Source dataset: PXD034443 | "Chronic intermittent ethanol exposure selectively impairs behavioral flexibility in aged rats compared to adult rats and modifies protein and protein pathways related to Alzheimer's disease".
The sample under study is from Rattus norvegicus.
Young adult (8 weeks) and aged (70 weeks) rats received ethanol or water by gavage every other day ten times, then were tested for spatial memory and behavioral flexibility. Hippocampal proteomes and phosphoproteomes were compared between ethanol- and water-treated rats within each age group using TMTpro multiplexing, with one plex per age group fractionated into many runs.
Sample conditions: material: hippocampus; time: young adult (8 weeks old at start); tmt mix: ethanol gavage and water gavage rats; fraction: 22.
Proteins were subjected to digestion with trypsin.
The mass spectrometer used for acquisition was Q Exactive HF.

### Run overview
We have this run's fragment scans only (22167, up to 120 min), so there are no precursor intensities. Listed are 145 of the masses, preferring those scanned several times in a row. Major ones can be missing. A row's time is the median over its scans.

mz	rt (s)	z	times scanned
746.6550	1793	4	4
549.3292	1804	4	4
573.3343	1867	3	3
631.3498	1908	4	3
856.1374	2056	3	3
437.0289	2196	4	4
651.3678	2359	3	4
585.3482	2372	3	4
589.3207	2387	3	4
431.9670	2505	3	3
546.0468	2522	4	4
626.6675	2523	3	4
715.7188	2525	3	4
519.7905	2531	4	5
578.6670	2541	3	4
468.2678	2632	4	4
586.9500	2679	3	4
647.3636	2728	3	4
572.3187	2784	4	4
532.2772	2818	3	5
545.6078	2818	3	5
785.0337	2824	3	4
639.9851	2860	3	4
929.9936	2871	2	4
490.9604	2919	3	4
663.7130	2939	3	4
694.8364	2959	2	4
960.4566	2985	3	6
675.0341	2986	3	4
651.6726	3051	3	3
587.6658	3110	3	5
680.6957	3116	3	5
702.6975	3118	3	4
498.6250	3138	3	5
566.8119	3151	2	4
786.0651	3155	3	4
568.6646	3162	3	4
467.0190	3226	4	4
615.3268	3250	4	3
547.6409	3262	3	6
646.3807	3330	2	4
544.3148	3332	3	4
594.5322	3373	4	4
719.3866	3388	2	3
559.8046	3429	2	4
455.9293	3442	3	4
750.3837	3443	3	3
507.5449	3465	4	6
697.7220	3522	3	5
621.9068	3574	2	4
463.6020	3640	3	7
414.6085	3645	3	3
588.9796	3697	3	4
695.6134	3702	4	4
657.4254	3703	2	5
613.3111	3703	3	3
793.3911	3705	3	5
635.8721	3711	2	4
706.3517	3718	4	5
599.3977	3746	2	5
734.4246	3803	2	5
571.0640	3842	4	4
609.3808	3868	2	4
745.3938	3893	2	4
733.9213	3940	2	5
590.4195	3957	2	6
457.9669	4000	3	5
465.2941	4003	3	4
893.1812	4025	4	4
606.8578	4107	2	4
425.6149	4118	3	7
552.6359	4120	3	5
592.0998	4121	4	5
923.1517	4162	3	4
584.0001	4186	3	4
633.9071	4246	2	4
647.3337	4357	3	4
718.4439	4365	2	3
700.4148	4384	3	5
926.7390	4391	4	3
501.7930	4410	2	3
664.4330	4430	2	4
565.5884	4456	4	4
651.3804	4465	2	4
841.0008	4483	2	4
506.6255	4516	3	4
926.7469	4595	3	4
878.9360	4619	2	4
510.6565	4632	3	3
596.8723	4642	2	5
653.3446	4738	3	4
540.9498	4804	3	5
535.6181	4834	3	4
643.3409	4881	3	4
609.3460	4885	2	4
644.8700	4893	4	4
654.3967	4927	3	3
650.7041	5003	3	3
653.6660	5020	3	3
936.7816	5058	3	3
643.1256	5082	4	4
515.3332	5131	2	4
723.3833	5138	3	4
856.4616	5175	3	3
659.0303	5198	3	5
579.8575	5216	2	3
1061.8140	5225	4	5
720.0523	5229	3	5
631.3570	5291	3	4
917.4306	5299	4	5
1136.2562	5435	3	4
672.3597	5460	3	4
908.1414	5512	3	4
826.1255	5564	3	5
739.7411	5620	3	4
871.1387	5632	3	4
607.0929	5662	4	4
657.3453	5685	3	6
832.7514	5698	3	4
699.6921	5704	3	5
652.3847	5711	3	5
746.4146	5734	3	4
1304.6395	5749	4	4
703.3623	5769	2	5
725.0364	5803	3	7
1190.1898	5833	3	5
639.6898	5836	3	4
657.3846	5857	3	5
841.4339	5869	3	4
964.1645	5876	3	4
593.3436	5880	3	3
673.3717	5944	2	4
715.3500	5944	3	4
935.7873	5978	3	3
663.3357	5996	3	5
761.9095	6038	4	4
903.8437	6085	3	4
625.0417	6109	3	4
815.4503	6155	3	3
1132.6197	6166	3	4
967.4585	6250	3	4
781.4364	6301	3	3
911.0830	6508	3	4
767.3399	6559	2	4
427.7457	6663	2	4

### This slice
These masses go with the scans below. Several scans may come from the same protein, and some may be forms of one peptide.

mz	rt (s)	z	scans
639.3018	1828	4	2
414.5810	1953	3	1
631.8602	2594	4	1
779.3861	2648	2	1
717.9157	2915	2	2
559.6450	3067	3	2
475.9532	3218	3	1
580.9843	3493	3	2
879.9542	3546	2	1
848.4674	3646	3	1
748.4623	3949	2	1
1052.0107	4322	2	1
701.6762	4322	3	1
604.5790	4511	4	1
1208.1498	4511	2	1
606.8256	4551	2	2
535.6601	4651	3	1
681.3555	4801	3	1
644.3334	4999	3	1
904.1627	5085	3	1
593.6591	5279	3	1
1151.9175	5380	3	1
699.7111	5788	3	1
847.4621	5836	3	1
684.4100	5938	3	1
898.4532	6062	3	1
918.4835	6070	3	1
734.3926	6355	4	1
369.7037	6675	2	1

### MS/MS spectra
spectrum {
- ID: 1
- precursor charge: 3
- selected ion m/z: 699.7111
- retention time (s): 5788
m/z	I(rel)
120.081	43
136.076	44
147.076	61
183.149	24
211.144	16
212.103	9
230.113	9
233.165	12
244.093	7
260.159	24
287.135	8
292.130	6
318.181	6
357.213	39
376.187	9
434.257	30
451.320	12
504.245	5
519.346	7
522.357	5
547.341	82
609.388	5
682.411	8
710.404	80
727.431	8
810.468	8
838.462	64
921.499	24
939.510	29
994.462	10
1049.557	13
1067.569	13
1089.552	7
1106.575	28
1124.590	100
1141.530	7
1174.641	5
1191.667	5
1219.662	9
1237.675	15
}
Assignment: [+304.2071]-EIYQTQGIFLDQPLQ 99%
Protein: DDHD domain containing 2 (Ddhd2, D3ZJ91)
Ions assigned:
ion	m/z
immonium F	120.081
immonium Y	136.076
y1	147.076
internal PL-28	183.149
internal PL	211.144
internal QT-18	212.103
internal QT	230.113
internal DQ	244.093
y2	260.159
internal TQG	287.135
internal YQ	292.130
internal GIF	318.181
y3	357.213
internal FLD	376.187
b1	434.257
internal FLDQ	504.245
a2	519.346
b2	547.341
a3	682.411
b3	710.404
a4	810.468
b4	838.462
b5-18	921.499
b5	939.510
b6-18	1049.557
b6	1067.569
b7-18	1106.575
b7	1124.590
b8-18	1219.662
b8	1237.675

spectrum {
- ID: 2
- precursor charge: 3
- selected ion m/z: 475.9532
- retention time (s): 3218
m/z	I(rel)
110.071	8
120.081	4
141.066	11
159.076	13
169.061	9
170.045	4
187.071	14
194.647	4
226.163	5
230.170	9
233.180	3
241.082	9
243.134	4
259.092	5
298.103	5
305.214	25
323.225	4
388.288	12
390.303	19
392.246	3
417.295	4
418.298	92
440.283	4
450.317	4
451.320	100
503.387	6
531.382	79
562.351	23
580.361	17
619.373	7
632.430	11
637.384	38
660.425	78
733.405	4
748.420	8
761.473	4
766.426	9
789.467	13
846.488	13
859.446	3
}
Assignment: [+304.2071]-LLEEGEK[+304.2071] 99%
Protein: WD repeat and FYVE domain-containing protein 3 (Wdfy3, A0A8I6A7K7)
Ions assigned:
ion	m/z
internal EG-28	159.076
internal EG-18	169.061
internal EG	187.071
y1^2	226.163
internal EE-18	241.082
internal LE	243.134
internal EE	259.092
whole tag	305.214
a1	390.303
b1	418.298
y1	451.320
a2	503.387
b2	531.382
y2-18	562.351
y2	580.361
y3-18	619.373
a3	632.430
y3	637.384
b3	660.425
y4-18	748.420
a4	761.473
y4	766.426
b4	789.467
b5	846.488

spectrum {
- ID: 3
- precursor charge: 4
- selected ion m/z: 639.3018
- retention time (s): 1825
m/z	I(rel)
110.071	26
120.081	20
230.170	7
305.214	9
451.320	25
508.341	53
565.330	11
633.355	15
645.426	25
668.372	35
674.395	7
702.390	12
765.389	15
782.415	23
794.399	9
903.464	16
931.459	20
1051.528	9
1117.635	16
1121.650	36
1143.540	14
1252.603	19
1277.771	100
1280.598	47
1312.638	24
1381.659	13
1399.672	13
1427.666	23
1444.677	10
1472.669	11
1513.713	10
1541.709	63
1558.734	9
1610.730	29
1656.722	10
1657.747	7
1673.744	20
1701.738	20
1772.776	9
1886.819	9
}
Assignment: [+304.2071]-NDPYHPDHFNC[+57.0215]ANC[+57.0215]GK[+304.2071] 99%
Protein: LIM and senescent cell antigen-like-containing domain protein (RGD1560732_predicted, A6K3T2)
Ions assigned:
ion	m/z
immonium H	110.071
immonium F	120.081
whole tag	305.214
y1	451.320
y2	508.341
y3	668.372
y4-17	765.389
y4	782.415
b4	794.399
a5	903.464
b5	931.459
b7	1143.540
a8	1252.603
b8	1280.598
a9	1399.672
b9	1427.666
a10	1513.713
b10	1541.709
a11	1673.744
b11	1701.738
b12	1772.776
b13	1886.819

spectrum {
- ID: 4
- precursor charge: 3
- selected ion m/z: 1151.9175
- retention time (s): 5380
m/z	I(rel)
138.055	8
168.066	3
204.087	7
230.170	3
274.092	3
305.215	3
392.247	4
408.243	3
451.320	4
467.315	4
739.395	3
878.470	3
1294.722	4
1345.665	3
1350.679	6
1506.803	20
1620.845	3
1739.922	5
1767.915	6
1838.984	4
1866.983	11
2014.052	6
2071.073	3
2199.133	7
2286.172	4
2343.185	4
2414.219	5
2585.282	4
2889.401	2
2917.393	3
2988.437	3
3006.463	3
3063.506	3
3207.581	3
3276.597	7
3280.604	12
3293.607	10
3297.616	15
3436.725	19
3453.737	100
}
Assignment: not identified

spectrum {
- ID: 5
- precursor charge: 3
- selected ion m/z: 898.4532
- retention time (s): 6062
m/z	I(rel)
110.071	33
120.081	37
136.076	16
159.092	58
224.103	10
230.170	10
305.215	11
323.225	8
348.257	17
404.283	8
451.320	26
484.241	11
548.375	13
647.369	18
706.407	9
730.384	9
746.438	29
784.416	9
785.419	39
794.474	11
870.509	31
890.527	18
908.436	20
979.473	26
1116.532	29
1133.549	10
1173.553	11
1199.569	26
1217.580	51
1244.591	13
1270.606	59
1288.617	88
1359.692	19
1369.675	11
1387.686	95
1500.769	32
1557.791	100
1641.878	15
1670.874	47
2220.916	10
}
Assignment: [+304.2071]-VEMEDAHTAVIGLPSGLETWSF 90%
Protein: Protein phosphatase 1A (Ppm1a, P20650)
Ions assigned:
ion	m/z
immonium H	110.071
immonium F	120.081
immonium W	159.092
whole tag	305.215
b1	404.283
internal PSGLE	484.241
b5	908.436
b6	979.473
b7	1116.532
b8-18	1199.569
b8	1217.580
b9-18	1270.606
b9	1288.617
a10	1359.692
b10-18	1369.675
b10	1387.686
b11	1500.769
b12	1557.791
b13	1670.874

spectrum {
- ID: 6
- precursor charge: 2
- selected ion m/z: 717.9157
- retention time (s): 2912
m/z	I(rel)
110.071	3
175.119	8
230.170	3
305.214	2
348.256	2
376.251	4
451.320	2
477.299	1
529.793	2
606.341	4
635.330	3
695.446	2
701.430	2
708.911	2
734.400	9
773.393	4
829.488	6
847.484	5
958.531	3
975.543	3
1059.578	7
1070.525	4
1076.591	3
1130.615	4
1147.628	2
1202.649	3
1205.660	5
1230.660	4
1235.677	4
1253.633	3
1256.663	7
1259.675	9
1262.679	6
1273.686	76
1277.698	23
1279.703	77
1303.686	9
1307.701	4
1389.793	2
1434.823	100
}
Assignment: [+304.2071]-ATEQLQTALR 99%
Protein: Importin 4 (Predicted), isoform CRA_b (Ipo4, A6KH24)
Ions assigned:
ion	m/z
y1	175.119
whole tag	305.214
a1	348.256
b1	376.251
b2	477.299
b3	606.341
y6	701.430
prec-18^2	708.911
b4	734.400
y7	829.488
b5	847.484
y8	958.531
b6	975.543
y9	1059.578
b7	1076.591
b8	1147.628
prec	1434.823

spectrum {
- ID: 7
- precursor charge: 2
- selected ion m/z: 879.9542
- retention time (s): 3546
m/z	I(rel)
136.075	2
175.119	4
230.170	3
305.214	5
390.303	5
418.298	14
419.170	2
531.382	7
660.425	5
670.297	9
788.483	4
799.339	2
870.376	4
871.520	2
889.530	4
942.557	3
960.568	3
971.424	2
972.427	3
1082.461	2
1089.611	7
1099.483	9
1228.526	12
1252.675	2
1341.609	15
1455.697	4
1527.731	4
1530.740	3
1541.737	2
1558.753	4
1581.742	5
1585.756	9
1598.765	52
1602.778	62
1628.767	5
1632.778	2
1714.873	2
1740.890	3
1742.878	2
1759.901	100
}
Assignment: [+304.2071]-LIEQTAEYAC[+57.0215]TR 99%
Protein: Complex I assembly factor ACAD9, mitochondrial (Acad9, B1WC61)
Ions assigned:
ion	m/z
immonium Y	136.075
y1	175.119
whole tag	305.214
a1	390.303
b1	418.298
y3-17	419.170
b2	531.382
b3	660.425
y5	670.297
b4	788.483
y6	799.339
y7	870.376
b5-18	871.520
b5	889.530
b6-18	942.557
b6	960.568
y8	971.424
y8 13C	972.427
y9-17	1082.461
b7	1089.611
y9	1099.483
y10	1228.526
b8	1252.675
y11	1341.609

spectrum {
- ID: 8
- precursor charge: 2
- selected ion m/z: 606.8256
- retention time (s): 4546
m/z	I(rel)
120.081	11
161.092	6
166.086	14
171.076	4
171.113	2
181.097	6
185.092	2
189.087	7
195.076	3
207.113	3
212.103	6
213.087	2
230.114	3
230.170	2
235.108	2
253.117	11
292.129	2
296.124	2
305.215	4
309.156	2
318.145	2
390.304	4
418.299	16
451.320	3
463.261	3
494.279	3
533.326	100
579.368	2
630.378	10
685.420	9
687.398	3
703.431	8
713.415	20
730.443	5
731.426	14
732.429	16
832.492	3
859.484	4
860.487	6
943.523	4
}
Assignment: [+304.2071]-LDPTQTSF 99%
Protein: Protein NDRG2 (Ndrg2, Q8VBU2)
Ions assigned:
ion	m/z
immonium F	120.081
internal TS-28	161.092
y1	166.086
internal TS-18	171.076
internal DP-28	185.092
internal TS	189.087
internal TQ-18	212.103
internal DP	213.087
internal TQ	230.114
y2-18	235.108
y2	253.117
whole tag	305.215
a1	390.304
b1	418.299
b2	533.326
b3	630.378
a4	703.431
b4-18	713.415
b4	731.426
b5	859.484

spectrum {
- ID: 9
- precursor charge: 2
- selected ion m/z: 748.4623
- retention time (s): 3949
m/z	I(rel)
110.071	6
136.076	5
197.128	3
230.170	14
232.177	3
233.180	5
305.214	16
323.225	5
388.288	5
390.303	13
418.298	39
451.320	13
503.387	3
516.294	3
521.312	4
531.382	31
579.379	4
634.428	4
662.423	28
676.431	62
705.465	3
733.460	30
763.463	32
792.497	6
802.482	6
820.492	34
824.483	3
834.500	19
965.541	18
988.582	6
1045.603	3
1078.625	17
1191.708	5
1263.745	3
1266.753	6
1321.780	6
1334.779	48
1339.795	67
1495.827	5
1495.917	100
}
Assignment: [+304.2071]-LLMASPAGK[+304.2071] 99%
Protein: Importin 4 (Predicted), isoform CRA_b (Ipo4, A6KH24)
Ions assigned:
ion	m/z
whole tag	305.214
a1	390.303
b1	418.298
y1	451.320
a2	503.387
b2	531.382
y3	579.379
a3	634.428
b3	662.423
y4	676.431
a4	705.465
b4	733.460
y5	763.463
a5	792.497
b5-18	802.482
b5	820.492
y6	834.500
y7	965.541
b7	988.582
b8	1045.603
y8	1078.625
prec	1495.917

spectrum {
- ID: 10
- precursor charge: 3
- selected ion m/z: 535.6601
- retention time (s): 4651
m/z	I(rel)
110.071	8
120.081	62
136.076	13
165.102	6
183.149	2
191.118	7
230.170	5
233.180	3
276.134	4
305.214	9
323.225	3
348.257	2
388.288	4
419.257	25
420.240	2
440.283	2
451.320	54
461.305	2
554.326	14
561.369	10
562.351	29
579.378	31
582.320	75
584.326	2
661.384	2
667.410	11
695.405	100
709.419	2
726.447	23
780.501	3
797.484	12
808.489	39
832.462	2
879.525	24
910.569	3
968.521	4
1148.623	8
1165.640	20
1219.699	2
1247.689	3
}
Assignment: [+304.2071]-NYLLAFQK[+304.2071] 99%
Protein: WD repeat and FYVE domain-containing protein 3 (Wdfy3, A0A8I6A7K7)
Ions assigned:
ion	m/z
immonium F	120.081
immonium Y	136.076
internal FQ	276.134
whole tag	305.214
b1	419.257
y1	451.320
a2	554.326
y2-18	561.369
y2-17	562.351
y2	579.378
b2	582.320
a3	667.410
b3	695.405
y3-17	709.419
y3	726.447
y4	797.484
b4	808.489
b5	879.525
y5	910.569

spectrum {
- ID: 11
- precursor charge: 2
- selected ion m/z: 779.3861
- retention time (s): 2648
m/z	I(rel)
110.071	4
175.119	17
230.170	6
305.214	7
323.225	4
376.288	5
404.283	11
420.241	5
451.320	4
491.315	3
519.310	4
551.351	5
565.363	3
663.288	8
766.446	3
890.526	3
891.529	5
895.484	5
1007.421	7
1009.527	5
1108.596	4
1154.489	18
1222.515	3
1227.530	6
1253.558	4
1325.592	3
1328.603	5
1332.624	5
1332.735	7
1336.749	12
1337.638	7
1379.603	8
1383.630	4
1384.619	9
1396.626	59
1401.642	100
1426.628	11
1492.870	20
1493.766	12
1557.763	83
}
Assignment: [+304.2071]-VFSQENVC[+57.0215]DR 99%
Protein: CRACD like (Cracdl, A0A8I6AQQ3)
Ions assigned:
ion	m/z
y1	175.119
whole tag	305.214
a1	376.288
b1	404.283
b2	551.351
y5	663.288
b4	766.446
b5	895.484
y8	1007.421
b6	1009.527
b7	1108.596
y9	1154.489
prec	1557.763

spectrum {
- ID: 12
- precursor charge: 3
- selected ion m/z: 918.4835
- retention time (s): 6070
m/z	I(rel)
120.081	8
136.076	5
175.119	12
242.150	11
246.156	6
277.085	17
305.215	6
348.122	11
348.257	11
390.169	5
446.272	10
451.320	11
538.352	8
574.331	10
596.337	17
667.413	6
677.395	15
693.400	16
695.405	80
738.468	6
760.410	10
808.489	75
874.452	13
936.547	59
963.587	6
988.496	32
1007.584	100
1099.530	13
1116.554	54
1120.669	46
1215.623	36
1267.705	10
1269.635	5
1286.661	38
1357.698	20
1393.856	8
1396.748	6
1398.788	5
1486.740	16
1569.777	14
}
Assignment: [+304.2071]-GFSVLQAIM[+15.9949]EAAVQNNWQVTAR 99%
Protein: Glutamate receptor 3 (Gria3, P19492)
Ions assigned:
ion	m/z
immonium F	120.081
y1	175.119
internal LQ	242.150
y2	246.156
internal M[+15.9949]E	277.085
whole tag	305.215
internal M[+15.9949]EA	348.122
internal IM[+15.9949]E	390.169
y4	446.272
y5	574.331
b3	596.337
a4	667.413
b4-18	677.395
b4	695.405
y6	760.410
b5	808.489
y7	874.452
b6	936.547
y8	988.496
b7	1007.584
y9-17	1099.530
y9	1116.554
b8	1120.669
y10	1215.623
b9	1267.705
y11-17	1269.635
y11	1286.661
y12	1357.698
b10	1396.748
y13	1486.740
y14-64	1569.777

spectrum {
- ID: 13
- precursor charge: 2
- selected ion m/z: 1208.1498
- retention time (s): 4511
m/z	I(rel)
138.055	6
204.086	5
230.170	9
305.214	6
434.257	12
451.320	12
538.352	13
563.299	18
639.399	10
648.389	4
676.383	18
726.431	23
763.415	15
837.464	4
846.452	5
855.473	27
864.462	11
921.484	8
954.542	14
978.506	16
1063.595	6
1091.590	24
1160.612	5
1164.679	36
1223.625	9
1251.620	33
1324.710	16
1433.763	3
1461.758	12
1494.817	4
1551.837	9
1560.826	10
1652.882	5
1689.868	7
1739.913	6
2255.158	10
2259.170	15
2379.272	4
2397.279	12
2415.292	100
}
Assignment: [+304.2071]-EELSTGGLC[+57.0215]PLVESTSK[+304.2071] 99%
Protein: CRACD like (Cracdl, A0A8I6AQQ3)
Ions assigned:
ion	m/z
whole tag	305.214
b1	434.257
y1	451.320
y2	538.352
b2	563.299
y3	639.399
a3	648.389
b3	676.383
y4	726.431
b4	763.415
y5-18	837.464
b5-18	846.452
y5	855.473
b5	864.462
b6	921.484
y6	954.542
b7	978.506
a8	1063.595
b8	1091.590
y8	1164.679
a9	1223.625
b9	1251.620
y9	1324.710
a11	1433.763
b11	1461.758
y11	1494.817
y12	1551.837
b12	1560.826
y13	1652.882
b13	1689.868
y14	1739.913
prec	2415.292

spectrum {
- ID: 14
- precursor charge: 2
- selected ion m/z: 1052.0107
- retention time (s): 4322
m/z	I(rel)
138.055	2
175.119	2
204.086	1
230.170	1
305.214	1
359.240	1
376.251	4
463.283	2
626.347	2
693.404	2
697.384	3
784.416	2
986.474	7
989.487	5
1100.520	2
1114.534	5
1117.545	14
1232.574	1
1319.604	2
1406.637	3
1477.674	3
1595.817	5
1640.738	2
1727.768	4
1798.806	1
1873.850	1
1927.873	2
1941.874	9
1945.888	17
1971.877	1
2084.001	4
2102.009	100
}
Assignment: [+304.2071]-ASYASSDQPSWMELAR 99%
Protein: CRACD like (Cracdl, A0A8I6AQQ3)
Ions assigned:
ion	m/z
y1	175.119
whole tag	305.214
y3	359.240
b1	376.251
b2	463.283
b3	626.347
b4	697.384
b5	784.416
b7	986.474
y8	989.487
y9-17	1100.520
b8	1114.534
y9	1117.545
y10	1232.574
y11	1319.604
y12	1406.637
y13	1477.674
y14	1640.738
y15	1727.768

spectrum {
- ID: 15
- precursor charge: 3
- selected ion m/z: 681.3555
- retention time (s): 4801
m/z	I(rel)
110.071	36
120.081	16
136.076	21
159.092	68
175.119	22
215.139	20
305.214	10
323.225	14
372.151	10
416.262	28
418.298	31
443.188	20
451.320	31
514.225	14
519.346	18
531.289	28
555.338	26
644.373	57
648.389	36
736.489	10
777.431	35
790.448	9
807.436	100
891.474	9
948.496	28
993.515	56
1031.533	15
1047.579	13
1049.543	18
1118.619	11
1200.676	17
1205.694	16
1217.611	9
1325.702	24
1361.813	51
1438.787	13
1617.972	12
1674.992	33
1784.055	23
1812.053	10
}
Assignment: [+304.2071]-LTEENGTWYLDQIR 99%
Protein: Arylamine N-acetyltransferase 2 (Nat2, P50298) (or a close relative)
Ions assigned:
ion	m/z
immonium Y	136.076
immonium W	159.092
y1	175.119
whole tag	305.214
y3	416.262
b1	418.298
b2	519.346
y4	531.289
y5	644.373
b3	648.389
b4	777.431
y6	807.436
b5	891.474
b6	948.496
y7	993.515
b7-18	1031.533
b7	1049.543
b8-18	1217.611

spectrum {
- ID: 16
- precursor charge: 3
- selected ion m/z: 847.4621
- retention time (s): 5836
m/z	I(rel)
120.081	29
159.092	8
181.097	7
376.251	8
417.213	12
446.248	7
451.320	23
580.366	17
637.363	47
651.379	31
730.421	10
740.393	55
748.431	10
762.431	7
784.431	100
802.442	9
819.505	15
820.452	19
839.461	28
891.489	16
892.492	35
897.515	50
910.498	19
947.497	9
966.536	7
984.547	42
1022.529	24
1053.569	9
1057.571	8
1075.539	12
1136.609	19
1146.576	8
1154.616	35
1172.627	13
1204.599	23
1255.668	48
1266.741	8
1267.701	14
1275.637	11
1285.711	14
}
Assignment: [+304.2071]-FGQFISSTLPTFAVC[+57.0215]EK[+304.2071] 99%
Protein: WD repeat and FYVE domain-containing protein 3 (Wdfy3, A0A8I6A7K7)
Ions assigned:
ion	m/z
immonium F	120.081
internal PTFA	417.213
y1	451.320
y2	580.366
b3	637.363
y3	740.393
b4	784.431
y4	839.461
y5-18	892.492
b5	897.515
y5	910.498
b6-18	966.536
b6	984.547
b7-18	1053.569
y6	1057.571
b8-18	1154.616
b8	1172.627
y8	1255.668
b9-18	1267.701
b9	1285.711
Probable second peptide in the scan: [+304.2071]-DITWAMLEAGAETDVVNSVGR [z=3] - y7 730.421, b4 820.452, b5 891.489, b6 1022.529, y10 1075.539, y11 1146.576

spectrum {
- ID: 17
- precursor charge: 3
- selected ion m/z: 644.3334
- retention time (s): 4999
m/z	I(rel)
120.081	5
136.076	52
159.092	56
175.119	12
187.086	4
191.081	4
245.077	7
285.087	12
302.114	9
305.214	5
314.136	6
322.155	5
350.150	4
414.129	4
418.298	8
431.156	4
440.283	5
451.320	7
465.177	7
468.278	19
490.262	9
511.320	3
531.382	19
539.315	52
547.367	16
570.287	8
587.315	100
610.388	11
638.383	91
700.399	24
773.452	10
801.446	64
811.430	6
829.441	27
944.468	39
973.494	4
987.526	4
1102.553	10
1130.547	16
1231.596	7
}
Assignment: [+304.2071]-YAVYWDELPSEVR 99%
Protein: DDHD domain containing 2 (Ddhd2, D3ZJ91)
Ions assigned:
ion	m/z
immonium Y	136.076
immonium W	159.092
y1	175.119
internal DE	245.077
internal WD	302.114
whole tag	305.214
internal PSE	314.136
internal YW-28	322.155
internal YW	350.150
internal WDE	431.156
a1	440.283
internal YWD	465.177
b1	468.278
y4	490.262
a2	511.320
b2	539.315
y5-17	570.287
y5	587.315
a3	610.388
b3	638.383
y6	700.399
a4	773.452
b4	801.446
y7-18	811.430
y7	829.441
y8	944.468
b5	987.526
b6	1102.553
y9	1130.547
b7	1231.596

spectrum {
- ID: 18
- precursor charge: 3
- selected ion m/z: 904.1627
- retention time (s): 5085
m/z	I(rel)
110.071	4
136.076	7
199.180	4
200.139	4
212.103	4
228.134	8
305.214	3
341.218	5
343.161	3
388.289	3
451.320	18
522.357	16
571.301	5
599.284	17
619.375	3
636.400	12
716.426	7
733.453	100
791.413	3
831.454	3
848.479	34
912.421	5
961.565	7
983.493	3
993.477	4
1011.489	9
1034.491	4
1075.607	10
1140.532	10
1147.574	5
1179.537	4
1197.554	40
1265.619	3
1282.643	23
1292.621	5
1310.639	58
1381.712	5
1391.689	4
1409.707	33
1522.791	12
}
Assignment: YALNHPDTVEGLVLINIDPNAK[+304.2071] 99%
Protein: Protein NDRG2 (Ndrg2, Q8VBU2)
Ions assigned:
ion	m/z
immonium H	110.071
immonium Y	136.076
internal LN-28	200.139
internal PN	212.103
internal LN	228.134
whole tag	305.214
internal LIN	341.218
internal NID	343.161
y1	451.320
y2	522.357
y3-17	619.375
y3	636.400
y4-17	716.426
y4	733.453
y5-17	831.454
y5	848.479
b8	912.421
y6	961.565
a9	983.493
b9-18	993.477
b9	1011.489
y7	1075.607
b10	1140.532
b11-18	1179.537
b11	1197.554
a12	1282.643
b12-18	1292.621
b12	1310.639
a13	1381.712
b13-18	1391.689
b13	1409.707
b14	1522.791

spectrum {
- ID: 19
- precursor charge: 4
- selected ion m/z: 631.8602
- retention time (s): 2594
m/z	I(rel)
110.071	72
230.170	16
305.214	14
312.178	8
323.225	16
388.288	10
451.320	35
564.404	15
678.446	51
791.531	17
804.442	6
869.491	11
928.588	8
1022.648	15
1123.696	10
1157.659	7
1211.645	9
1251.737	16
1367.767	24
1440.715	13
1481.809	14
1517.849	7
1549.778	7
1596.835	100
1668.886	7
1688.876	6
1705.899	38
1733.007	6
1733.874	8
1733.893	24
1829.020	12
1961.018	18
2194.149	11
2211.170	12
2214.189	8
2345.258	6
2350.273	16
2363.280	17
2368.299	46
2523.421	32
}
Assignment: [+304.2071]-EGVK[+304.2071]TEN[+0.9840]NDHINLK[+304.2071] 95%
Protein: Small ubiquitin-related modifier 2 (Sumo2, P61959)
Ions assigned:
ion	m/z
immonium H	110.071
whole tag	305.214
y1	451.320
y2	564.404
y3	678.446
y4	791.531
y5	928.588
b4	1022.648
b5	1123.696
y7	1157.659
b7	1367.767
b8	1481.809
b9	1596.835
a10	1705.899
b10	1733.893
b12	1961.018

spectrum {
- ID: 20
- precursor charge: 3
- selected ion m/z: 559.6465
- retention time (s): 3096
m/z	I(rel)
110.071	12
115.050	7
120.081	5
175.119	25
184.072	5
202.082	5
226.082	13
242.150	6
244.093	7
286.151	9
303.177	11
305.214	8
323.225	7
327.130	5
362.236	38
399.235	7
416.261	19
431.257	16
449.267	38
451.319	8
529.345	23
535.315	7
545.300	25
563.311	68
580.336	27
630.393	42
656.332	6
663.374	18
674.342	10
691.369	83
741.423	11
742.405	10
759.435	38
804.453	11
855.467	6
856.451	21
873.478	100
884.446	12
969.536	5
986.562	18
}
Assignment: [+304.2071]-GSNQLNETLLQR 99%
Protein: Aromatic-L-amino-acid decarboxylase (Ddc, P14173)
Ions assigned:
ion	m/z
y1	175.119
internal SN-18	184.072
internal SN	202.082
internal NE-18	226.082
internal QL	242.150
internal NE	244.093
y2-17	286.151
y2	303.177
whole tag	305.214
b1	362.236
y3-17	399.235
y3	416.261
b2-18	431.257
b2	449.267
y4	529.345
a3	535.315
b3-18	545.300
b3	563.311
y5	630.393
a4	663.374
b4-17	674.342
b4	691.369
y6-18	741.423
y6-17	742.405
y6	759.435
b5	804.453
y7-18	855.467
y7-17	856.451
y7	873.478
y8-17	969.536
y8	986.562

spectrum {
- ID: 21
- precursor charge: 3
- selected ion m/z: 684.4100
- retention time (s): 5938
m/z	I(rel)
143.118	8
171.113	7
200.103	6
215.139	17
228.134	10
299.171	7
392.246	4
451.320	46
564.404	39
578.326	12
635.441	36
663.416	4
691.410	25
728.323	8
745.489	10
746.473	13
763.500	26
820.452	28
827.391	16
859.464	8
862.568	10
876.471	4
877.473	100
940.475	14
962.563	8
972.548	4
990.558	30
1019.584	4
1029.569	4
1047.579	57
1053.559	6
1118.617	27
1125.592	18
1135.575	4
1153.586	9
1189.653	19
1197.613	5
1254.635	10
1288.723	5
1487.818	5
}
Assignment: [+304.2071]-SWIEGIGAAVQALK[+304.2071] 99%
Protein: RCG43087, isoform CRA_a (Plekha2, A6IW22)
Ions assigned:
ion	m/z
internal GI-28	143.118
internal GI	171.113
internal QA	200.103
internal VQ	228.134
internal AVQ	299.171
b1	392.246
y1	451.320
y2	564.404
b2	578.326
y3	635.441
a3	663.416
b3	691.410
y4-18	745.489
y4-17	746.473
y4	763.500
b4	820.452
b5-18	859.464
y5	862.568
b5	877.473
a6	962.563
b6-18	972.548
b6	990.558
a7	1019.584
b7-18	1029.569
b7	1047.579
b8	1118.617
b9	1189.653
b10	1288.723
b12	1487.818

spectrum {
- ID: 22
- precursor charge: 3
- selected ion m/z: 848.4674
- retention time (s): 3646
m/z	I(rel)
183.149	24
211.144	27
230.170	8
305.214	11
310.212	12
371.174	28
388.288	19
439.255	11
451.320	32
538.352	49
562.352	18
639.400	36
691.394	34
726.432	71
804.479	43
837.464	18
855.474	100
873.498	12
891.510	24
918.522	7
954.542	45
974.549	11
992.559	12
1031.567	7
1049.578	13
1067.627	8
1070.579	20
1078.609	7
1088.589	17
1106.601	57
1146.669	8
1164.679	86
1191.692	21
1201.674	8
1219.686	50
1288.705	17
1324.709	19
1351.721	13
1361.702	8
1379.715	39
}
Relative to scan 13, this peptide measures about 128.10 Da heavier. The peaks in common include scan 13's y1, y2, y3, y4, y5, y6, y8 and y9. Shifted by that mass: that scan's b1 to 562.352 (b2 here), b2 to 691.394 (b3 here), b3 to 804.479 (b4 here), b4 to 891.510 (b5 here), b5 to 992.559 (b6 here).
Assignment: K[+304.2071]EELSTGGLC[+57.0215]PLVESTSK[+304.2071] 98%
Protein: CRACD like (Cracdl, A0A8I6AQQ3)
Ions assigned:
ion	m/z
internal PL-28	183.149
internal PL	211.144
whole tag	305.214
internal PLV	310.212
internal LC[+57.0215]P	371.174
internal PLVE	439.255
y1	451.320
y2	538.352
b2	562.352
y3	639.400
b3	691.394
y4	726.432
b4	804.479
y5-18	837.464
y5	855.474
b5-18	873.498
b5	891.510
y6	954.542
b6-18	974.549
b6	992.559
b7-18	1031.567
b7	1049.578
y7	1067.627
a8	1078.609
b8-18	1088.589
b8	1106.601
y8-18	1146.669
y8	1164.679
a9	1191.692
b9-18	1201.674
b9	1219.686
y9	1324.709
a10	1351.721
b10-18	1361.702
b10	1379.715

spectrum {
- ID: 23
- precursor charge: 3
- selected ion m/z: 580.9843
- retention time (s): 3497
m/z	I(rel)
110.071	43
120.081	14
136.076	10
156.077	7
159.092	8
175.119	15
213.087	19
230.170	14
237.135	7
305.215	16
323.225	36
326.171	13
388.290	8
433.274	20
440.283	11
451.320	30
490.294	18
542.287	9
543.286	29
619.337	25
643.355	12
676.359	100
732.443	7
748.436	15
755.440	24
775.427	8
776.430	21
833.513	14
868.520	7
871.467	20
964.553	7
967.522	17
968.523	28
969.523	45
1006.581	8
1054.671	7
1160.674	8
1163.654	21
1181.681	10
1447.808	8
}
Assignment: [+304.2071]-QGEGVPDLVHVMR 99%
Protein: Protein phosphatase 1A (Ppm1a, P20650)
Ions assigned:
ion	m/z
immonium H	110.071
y1	175.119
whole tag	305.215
internal PDL	326.171
b1	433.274
b2	490.294
y4	542.287
b3	619.337
b4	676.359
b5	775.427

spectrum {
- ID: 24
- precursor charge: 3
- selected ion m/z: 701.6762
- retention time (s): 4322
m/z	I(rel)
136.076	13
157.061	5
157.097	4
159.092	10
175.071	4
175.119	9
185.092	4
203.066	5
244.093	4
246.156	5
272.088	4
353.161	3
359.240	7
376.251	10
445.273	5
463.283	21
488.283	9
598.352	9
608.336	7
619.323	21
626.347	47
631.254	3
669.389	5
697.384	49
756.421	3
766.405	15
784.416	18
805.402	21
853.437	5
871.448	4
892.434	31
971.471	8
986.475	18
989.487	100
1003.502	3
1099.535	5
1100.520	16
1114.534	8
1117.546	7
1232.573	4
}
Same neutral mass as scan 14, in a different charge state and at about the same time. The peaks in common include scan 14's b5, b7, b8, y1, y3, y8, y9 and y10.
Assignment: [+304.2071]-ASYASSDQPSWMELAR 99%
Protein: CRACD like (Cracdl, A0A8I6AQQ3)
Ions assigned:
ion	m/z
immonium Y	136.076
internal SS-18	157.061
internal PS-28	157.097
immonium W	159.092
internal SS	175.071
y1	175.119
internal PS	185.092
internal SD	203.066
internal DQ	244.093
y2	246.156
y3	359.240
b1	376.251
b2-18	445.273
b2	463.283
y4	488.283
a3	598.352
b3-18	608.336
y5	619.323
b3	626.347
internal PSWME	631.254
a4	669.389
b4	697.384
a5	756.421
b5-18	766.405
b5	784.416
y6	805.402
b6-18	853.437
b6	871.448
y7	892.434
y8-18	971.471
b7	986.475
y8	989.487
y9-18	1099.535
y9-17	1100.520
b8	1114.534
y9	1117.546
y10	1232.573

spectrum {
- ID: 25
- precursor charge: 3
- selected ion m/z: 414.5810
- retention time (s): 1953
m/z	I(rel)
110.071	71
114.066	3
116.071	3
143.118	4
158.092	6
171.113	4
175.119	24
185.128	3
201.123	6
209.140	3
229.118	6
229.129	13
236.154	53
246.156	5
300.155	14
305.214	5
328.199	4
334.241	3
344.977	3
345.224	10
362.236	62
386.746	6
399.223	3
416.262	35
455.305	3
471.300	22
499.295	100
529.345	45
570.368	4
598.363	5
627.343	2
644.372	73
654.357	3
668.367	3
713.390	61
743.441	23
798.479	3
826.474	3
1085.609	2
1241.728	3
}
Assignment: [+304.2071]-GHVDIAVAR 99%
Protein: WD repeat and FYVE domain-containing protein 3 (Wdfy3, A0A8I6A7K7)
Ions assigned:
ion	m/z
immonium H	110.071
internal AV-28	143.118
y1-17	158.092
internal AV	171.113
y1	175.119
internal IA	185.128
internal DI-28	201.123
internal DI	229.118
y2-17	229.129
y2	246.156
internal DIA	300.155
whole tag	305.214
y3-17	328.199
a1	334.241
y3	345.224
b1	362.236
internal VDIA	399.223
y4	416.262
a2	471.300
b2	499.295
y5	529.345
a3	570.368
b3	598.363
y6-17	627.343
y6	644.372
b4	713.390
y7	743.441
a5	798.479
b5	826.474
prec	1241.728

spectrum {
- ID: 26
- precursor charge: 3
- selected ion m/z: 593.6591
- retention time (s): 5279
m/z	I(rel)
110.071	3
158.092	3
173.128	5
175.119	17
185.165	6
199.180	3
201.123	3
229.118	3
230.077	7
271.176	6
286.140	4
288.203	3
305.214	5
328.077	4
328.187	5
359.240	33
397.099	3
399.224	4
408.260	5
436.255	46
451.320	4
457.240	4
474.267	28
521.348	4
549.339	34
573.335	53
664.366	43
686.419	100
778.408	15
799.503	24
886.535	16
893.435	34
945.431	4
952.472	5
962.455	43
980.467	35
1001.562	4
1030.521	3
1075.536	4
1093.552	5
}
Assignment: [+304.2071]-MLDNDSILVDAIR 99%
Protein: CCR4-NOT transcription complex, subunit 3 (Cnot3, D3ZUV9)
Ions assigned:
ion	m/z
y1-17	158.092
internal SI-28	173.128
y1	175.119
internal SI	201.123
internal LD	229.118
internal DN	230.077
y2-17	271.176
internal VDA	286.140
y2	288.203
whole tag	305.214
internal LVD	328.187
y3	359.240
internal LVDA	399.224
a1	408.260
b1	436.255
y4-17	457.240
y4	474.267
a2	521.348
b2	549.339
y5	573.335
b3	664.366
y6	686.419
b4	778.408
y7	799.503
y8	886.535
b5	893.435
a6	952.472
b6-18	962.455
b6	980.467
y9	1001.562
b7-18	1075.536
b7	1093.552

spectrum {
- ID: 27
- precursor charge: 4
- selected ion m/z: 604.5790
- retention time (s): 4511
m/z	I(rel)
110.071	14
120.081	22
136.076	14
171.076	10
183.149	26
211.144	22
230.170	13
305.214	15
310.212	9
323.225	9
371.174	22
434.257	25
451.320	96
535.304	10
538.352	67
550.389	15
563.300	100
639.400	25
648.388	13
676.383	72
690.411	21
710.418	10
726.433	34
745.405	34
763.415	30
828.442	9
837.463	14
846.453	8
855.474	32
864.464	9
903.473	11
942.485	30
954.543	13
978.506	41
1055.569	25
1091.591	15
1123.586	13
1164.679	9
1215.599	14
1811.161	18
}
Same neutral mass as scan 13, at another charge and at about the same time. Shared peaks include scan 13's b8, y1, y2, y3, y4, y5, y6 and y8.
Assignment: [+304.2071]-EELSTGGLC[+57.0215]PLVESTSK[+304.2071] 99%
Protein: CRACD like (Cracdl, A0A8I6AQQ3)
Ions assigned:
ion	m/z
internal PL-28	183.149
internal PL	211.144
whole tag	305.214
internal PLV	310.212
internal LC[+57.0215]P	371.174
b1	434.257
y1	451.320
a2	535.304
y2	538.352
b2	563.300
y3	639.400
a3	648.388
b3	676.383
y4	726.433
b4-18	745.405
b4	763.415
y5-18	837.463
b5-18	846.453
y5	855.474
b5	864.464
b6-18	903.473
y6	954.543
b7	978.506
b8	1091.591
y8	1164.679

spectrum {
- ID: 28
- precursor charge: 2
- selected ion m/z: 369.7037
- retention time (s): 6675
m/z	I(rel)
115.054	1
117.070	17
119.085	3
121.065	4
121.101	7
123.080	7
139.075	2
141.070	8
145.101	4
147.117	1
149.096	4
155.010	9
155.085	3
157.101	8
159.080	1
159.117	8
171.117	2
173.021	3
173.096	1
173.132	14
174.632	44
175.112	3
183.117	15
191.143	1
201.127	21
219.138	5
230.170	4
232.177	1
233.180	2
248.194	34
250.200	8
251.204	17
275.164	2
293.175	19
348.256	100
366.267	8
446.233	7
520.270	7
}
Assignment: no reliable match

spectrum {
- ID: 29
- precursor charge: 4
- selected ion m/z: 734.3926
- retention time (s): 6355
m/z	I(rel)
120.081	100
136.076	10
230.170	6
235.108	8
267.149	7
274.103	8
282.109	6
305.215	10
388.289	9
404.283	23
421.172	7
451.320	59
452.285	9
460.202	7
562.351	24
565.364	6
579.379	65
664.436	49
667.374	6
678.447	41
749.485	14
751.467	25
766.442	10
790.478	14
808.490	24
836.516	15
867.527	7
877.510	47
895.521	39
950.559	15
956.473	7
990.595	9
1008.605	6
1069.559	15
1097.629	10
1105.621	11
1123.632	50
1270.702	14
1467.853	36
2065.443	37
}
Assignment: [+304.2071]-VIFSGSLDFFSDAFFNSAVQK[+304.2071] 99%
Protein: Dolichyl-diphosphooligosaccharide--protein glycosyltransferase 48 kDa subunit (Ddost, Q641Y0)
Ions assigned:
ion	m/z
immonium F	120.081
internal FS	235.108
internal SDA	274.103
whole tag	305.215
b1	404.283
internal FSDA	421.172
y1	451.320
y2-17	562.351
y2	579.379
b3	664.436
y3	678.447
y4	749.485
b4	751.467
b5-18	790.478
b5	808.490
y5	836.516
a6	867.527
b6-18	877.510
b6	895.521
y6	950.559
b7-18	990.595
b7	1008.605
y7	1097.629
b8-18	1105.621
b8	1123.632
b9	1270.702

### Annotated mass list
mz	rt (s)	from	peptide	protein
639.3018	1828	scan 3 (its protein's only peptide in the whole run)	[+304.2071]-NDPYHPDHFNC[+57.0215]ANC[+57.0215]GK[+304.2071]	LIM and senescent cell antigen-like-containing domain protein (A6K3T2) (rests on one peptide)
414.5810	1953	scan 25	[+304.2071]-GHVDIAVAR	Wdfy3
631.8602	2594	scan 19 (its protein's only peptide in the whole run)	[+304.2071]-EGVK[+304.2071]TEN[+0.9840]NDHINLK[+304.2071]	Sumo2 (rests on one peptide)
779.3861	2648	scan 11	[+304.2071]-VFSQENVC[+57.0215]DR	Cracdl
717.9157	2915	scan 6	[+304.2071]-ATEQLQTALR	Ipo4
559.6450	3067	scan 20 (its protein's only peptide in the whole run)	[+304.2071]-GSNQLNETLLQR	Ddc (rests on one peptide)
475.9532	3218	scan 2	[+304.2071]-LLEEGEK[+304.2071]	Wdfy3
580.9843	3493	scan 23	[+304.2071]-QGEGVPDLVHVMR	Ppm1a
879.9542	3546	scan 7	[+304.2071]-LIEQTAEYAC[+57.0215]TR	Acad9
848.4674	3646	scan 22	K[+304.2071]EELSTGGLC[+57.0215]PLVESTSK[+304.2071]	Cracdl
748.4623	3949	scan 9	[+304.2071]-LLMASPAGK[+304.2071]	Ipo4
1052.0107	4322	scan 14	[+304.2071]-ASYASSDQPSWMELAR	Cracdl
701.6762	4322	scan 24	[+304.2071]-ASYASSDQPSWMELAR	Cracdl
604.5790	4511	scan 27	[+304.2071]-EELSTGGLC[+57.0215]PLVESTSK[+304.2071]	Cracdl
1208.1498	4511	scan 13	[+304.2071]-EELSTGGLC[+57.0215]PLVESTSK[+304.2071]	Cracdl
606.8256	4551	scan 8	[+304.2071]-LDPTQTSF	Ndrg2
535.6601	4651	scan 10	[+304.2071]-NYLLAFQK[+304.2071]	Wdfy3
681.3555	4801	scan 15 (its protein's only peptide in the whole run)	[+304.2071]-LTEENGTWYLDQIR	Nat2 (or a close relative) (rests on one peptide)
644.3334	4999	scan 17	[+304.2071]-YAVYWDELPSEVR	Ddhd2
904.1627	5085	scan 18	YALNHPDTVEGLVLINIDPNAK[+304.2071]	Ndrg2
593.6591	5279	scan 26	[+304.2071]-MLDNDSILVDAIR	Cnot3
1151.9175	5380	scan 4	unknown	-
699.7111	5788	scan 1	[+304.2071]-EIYQTQGIFLDQPLQ	Ddhd2
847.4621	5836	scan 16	[+304.2071]-FGQFISSTLPTFAVC[+57.0215]EK[+304.2071]	Wdfy3
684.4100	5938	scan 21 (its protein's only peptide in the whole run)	[+304.2071]-SWIEGIGAAVQALK[+304.2071]	Plekha2 (rests on one peptide)
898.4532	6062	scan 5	[+304.2071]-VEMEDAHTAVIGLPSGLETWSF	Ppm1a
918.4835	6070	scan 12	[+304.2071]-GFSVLQAIM[+15.9949]EAAVQNNWQVTAR	Gria3
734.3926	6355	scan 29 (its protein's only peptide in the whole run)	[+304.2071]-VIFSGSLDFFSDAFFNSAVQK[+304.2071]	Ddost (rests on one peptide)
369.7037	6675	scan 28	unknown	-

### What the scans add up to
- Scans 1 and 17: 2 peptides of DDHD domain containing 2 (Ddhd2, D3ZJ91). These scans cover residues 99-111 and 685-699 of its 699 residues.
- Scans 2, 10, 16 and 25: 4 peptides of WD repeat and FYVE domain-containing protein 3 (Wdfy3, A0A8I6A7K7). These scans cover residues 1586-1602, 2229-2237, 2530-2536 and 2639-2646 of its 3525 residues.
- Scans 5 and 23: 2 peptides of Protein phosphatase 1A (Ppm1a, P20650). These scans cover residues 34-55 and 323-335 of its 382 residues.
- Scans 6 and 9: 2 peptides of Importin 4 (Predicted), isoform CRA_b (Ipo4, A6KH24). These scans cover residues 24-33 and 968-976 of its 1081 residues.
- Scans 8 and 18: 2 peptides of Protein NDRG2 (Ndrg2, Q8VBU2). These scans cover residues 155-176 and 278-285 of its 371 residues.
- Scans 11, 13, 14, 22, 24 and 27: 4 peptides of CRACD like (Cracdl, A0A8I6AQQ3). These scans cover residues 138-147, 403-420 and 1131-1146 of its 1160 residues.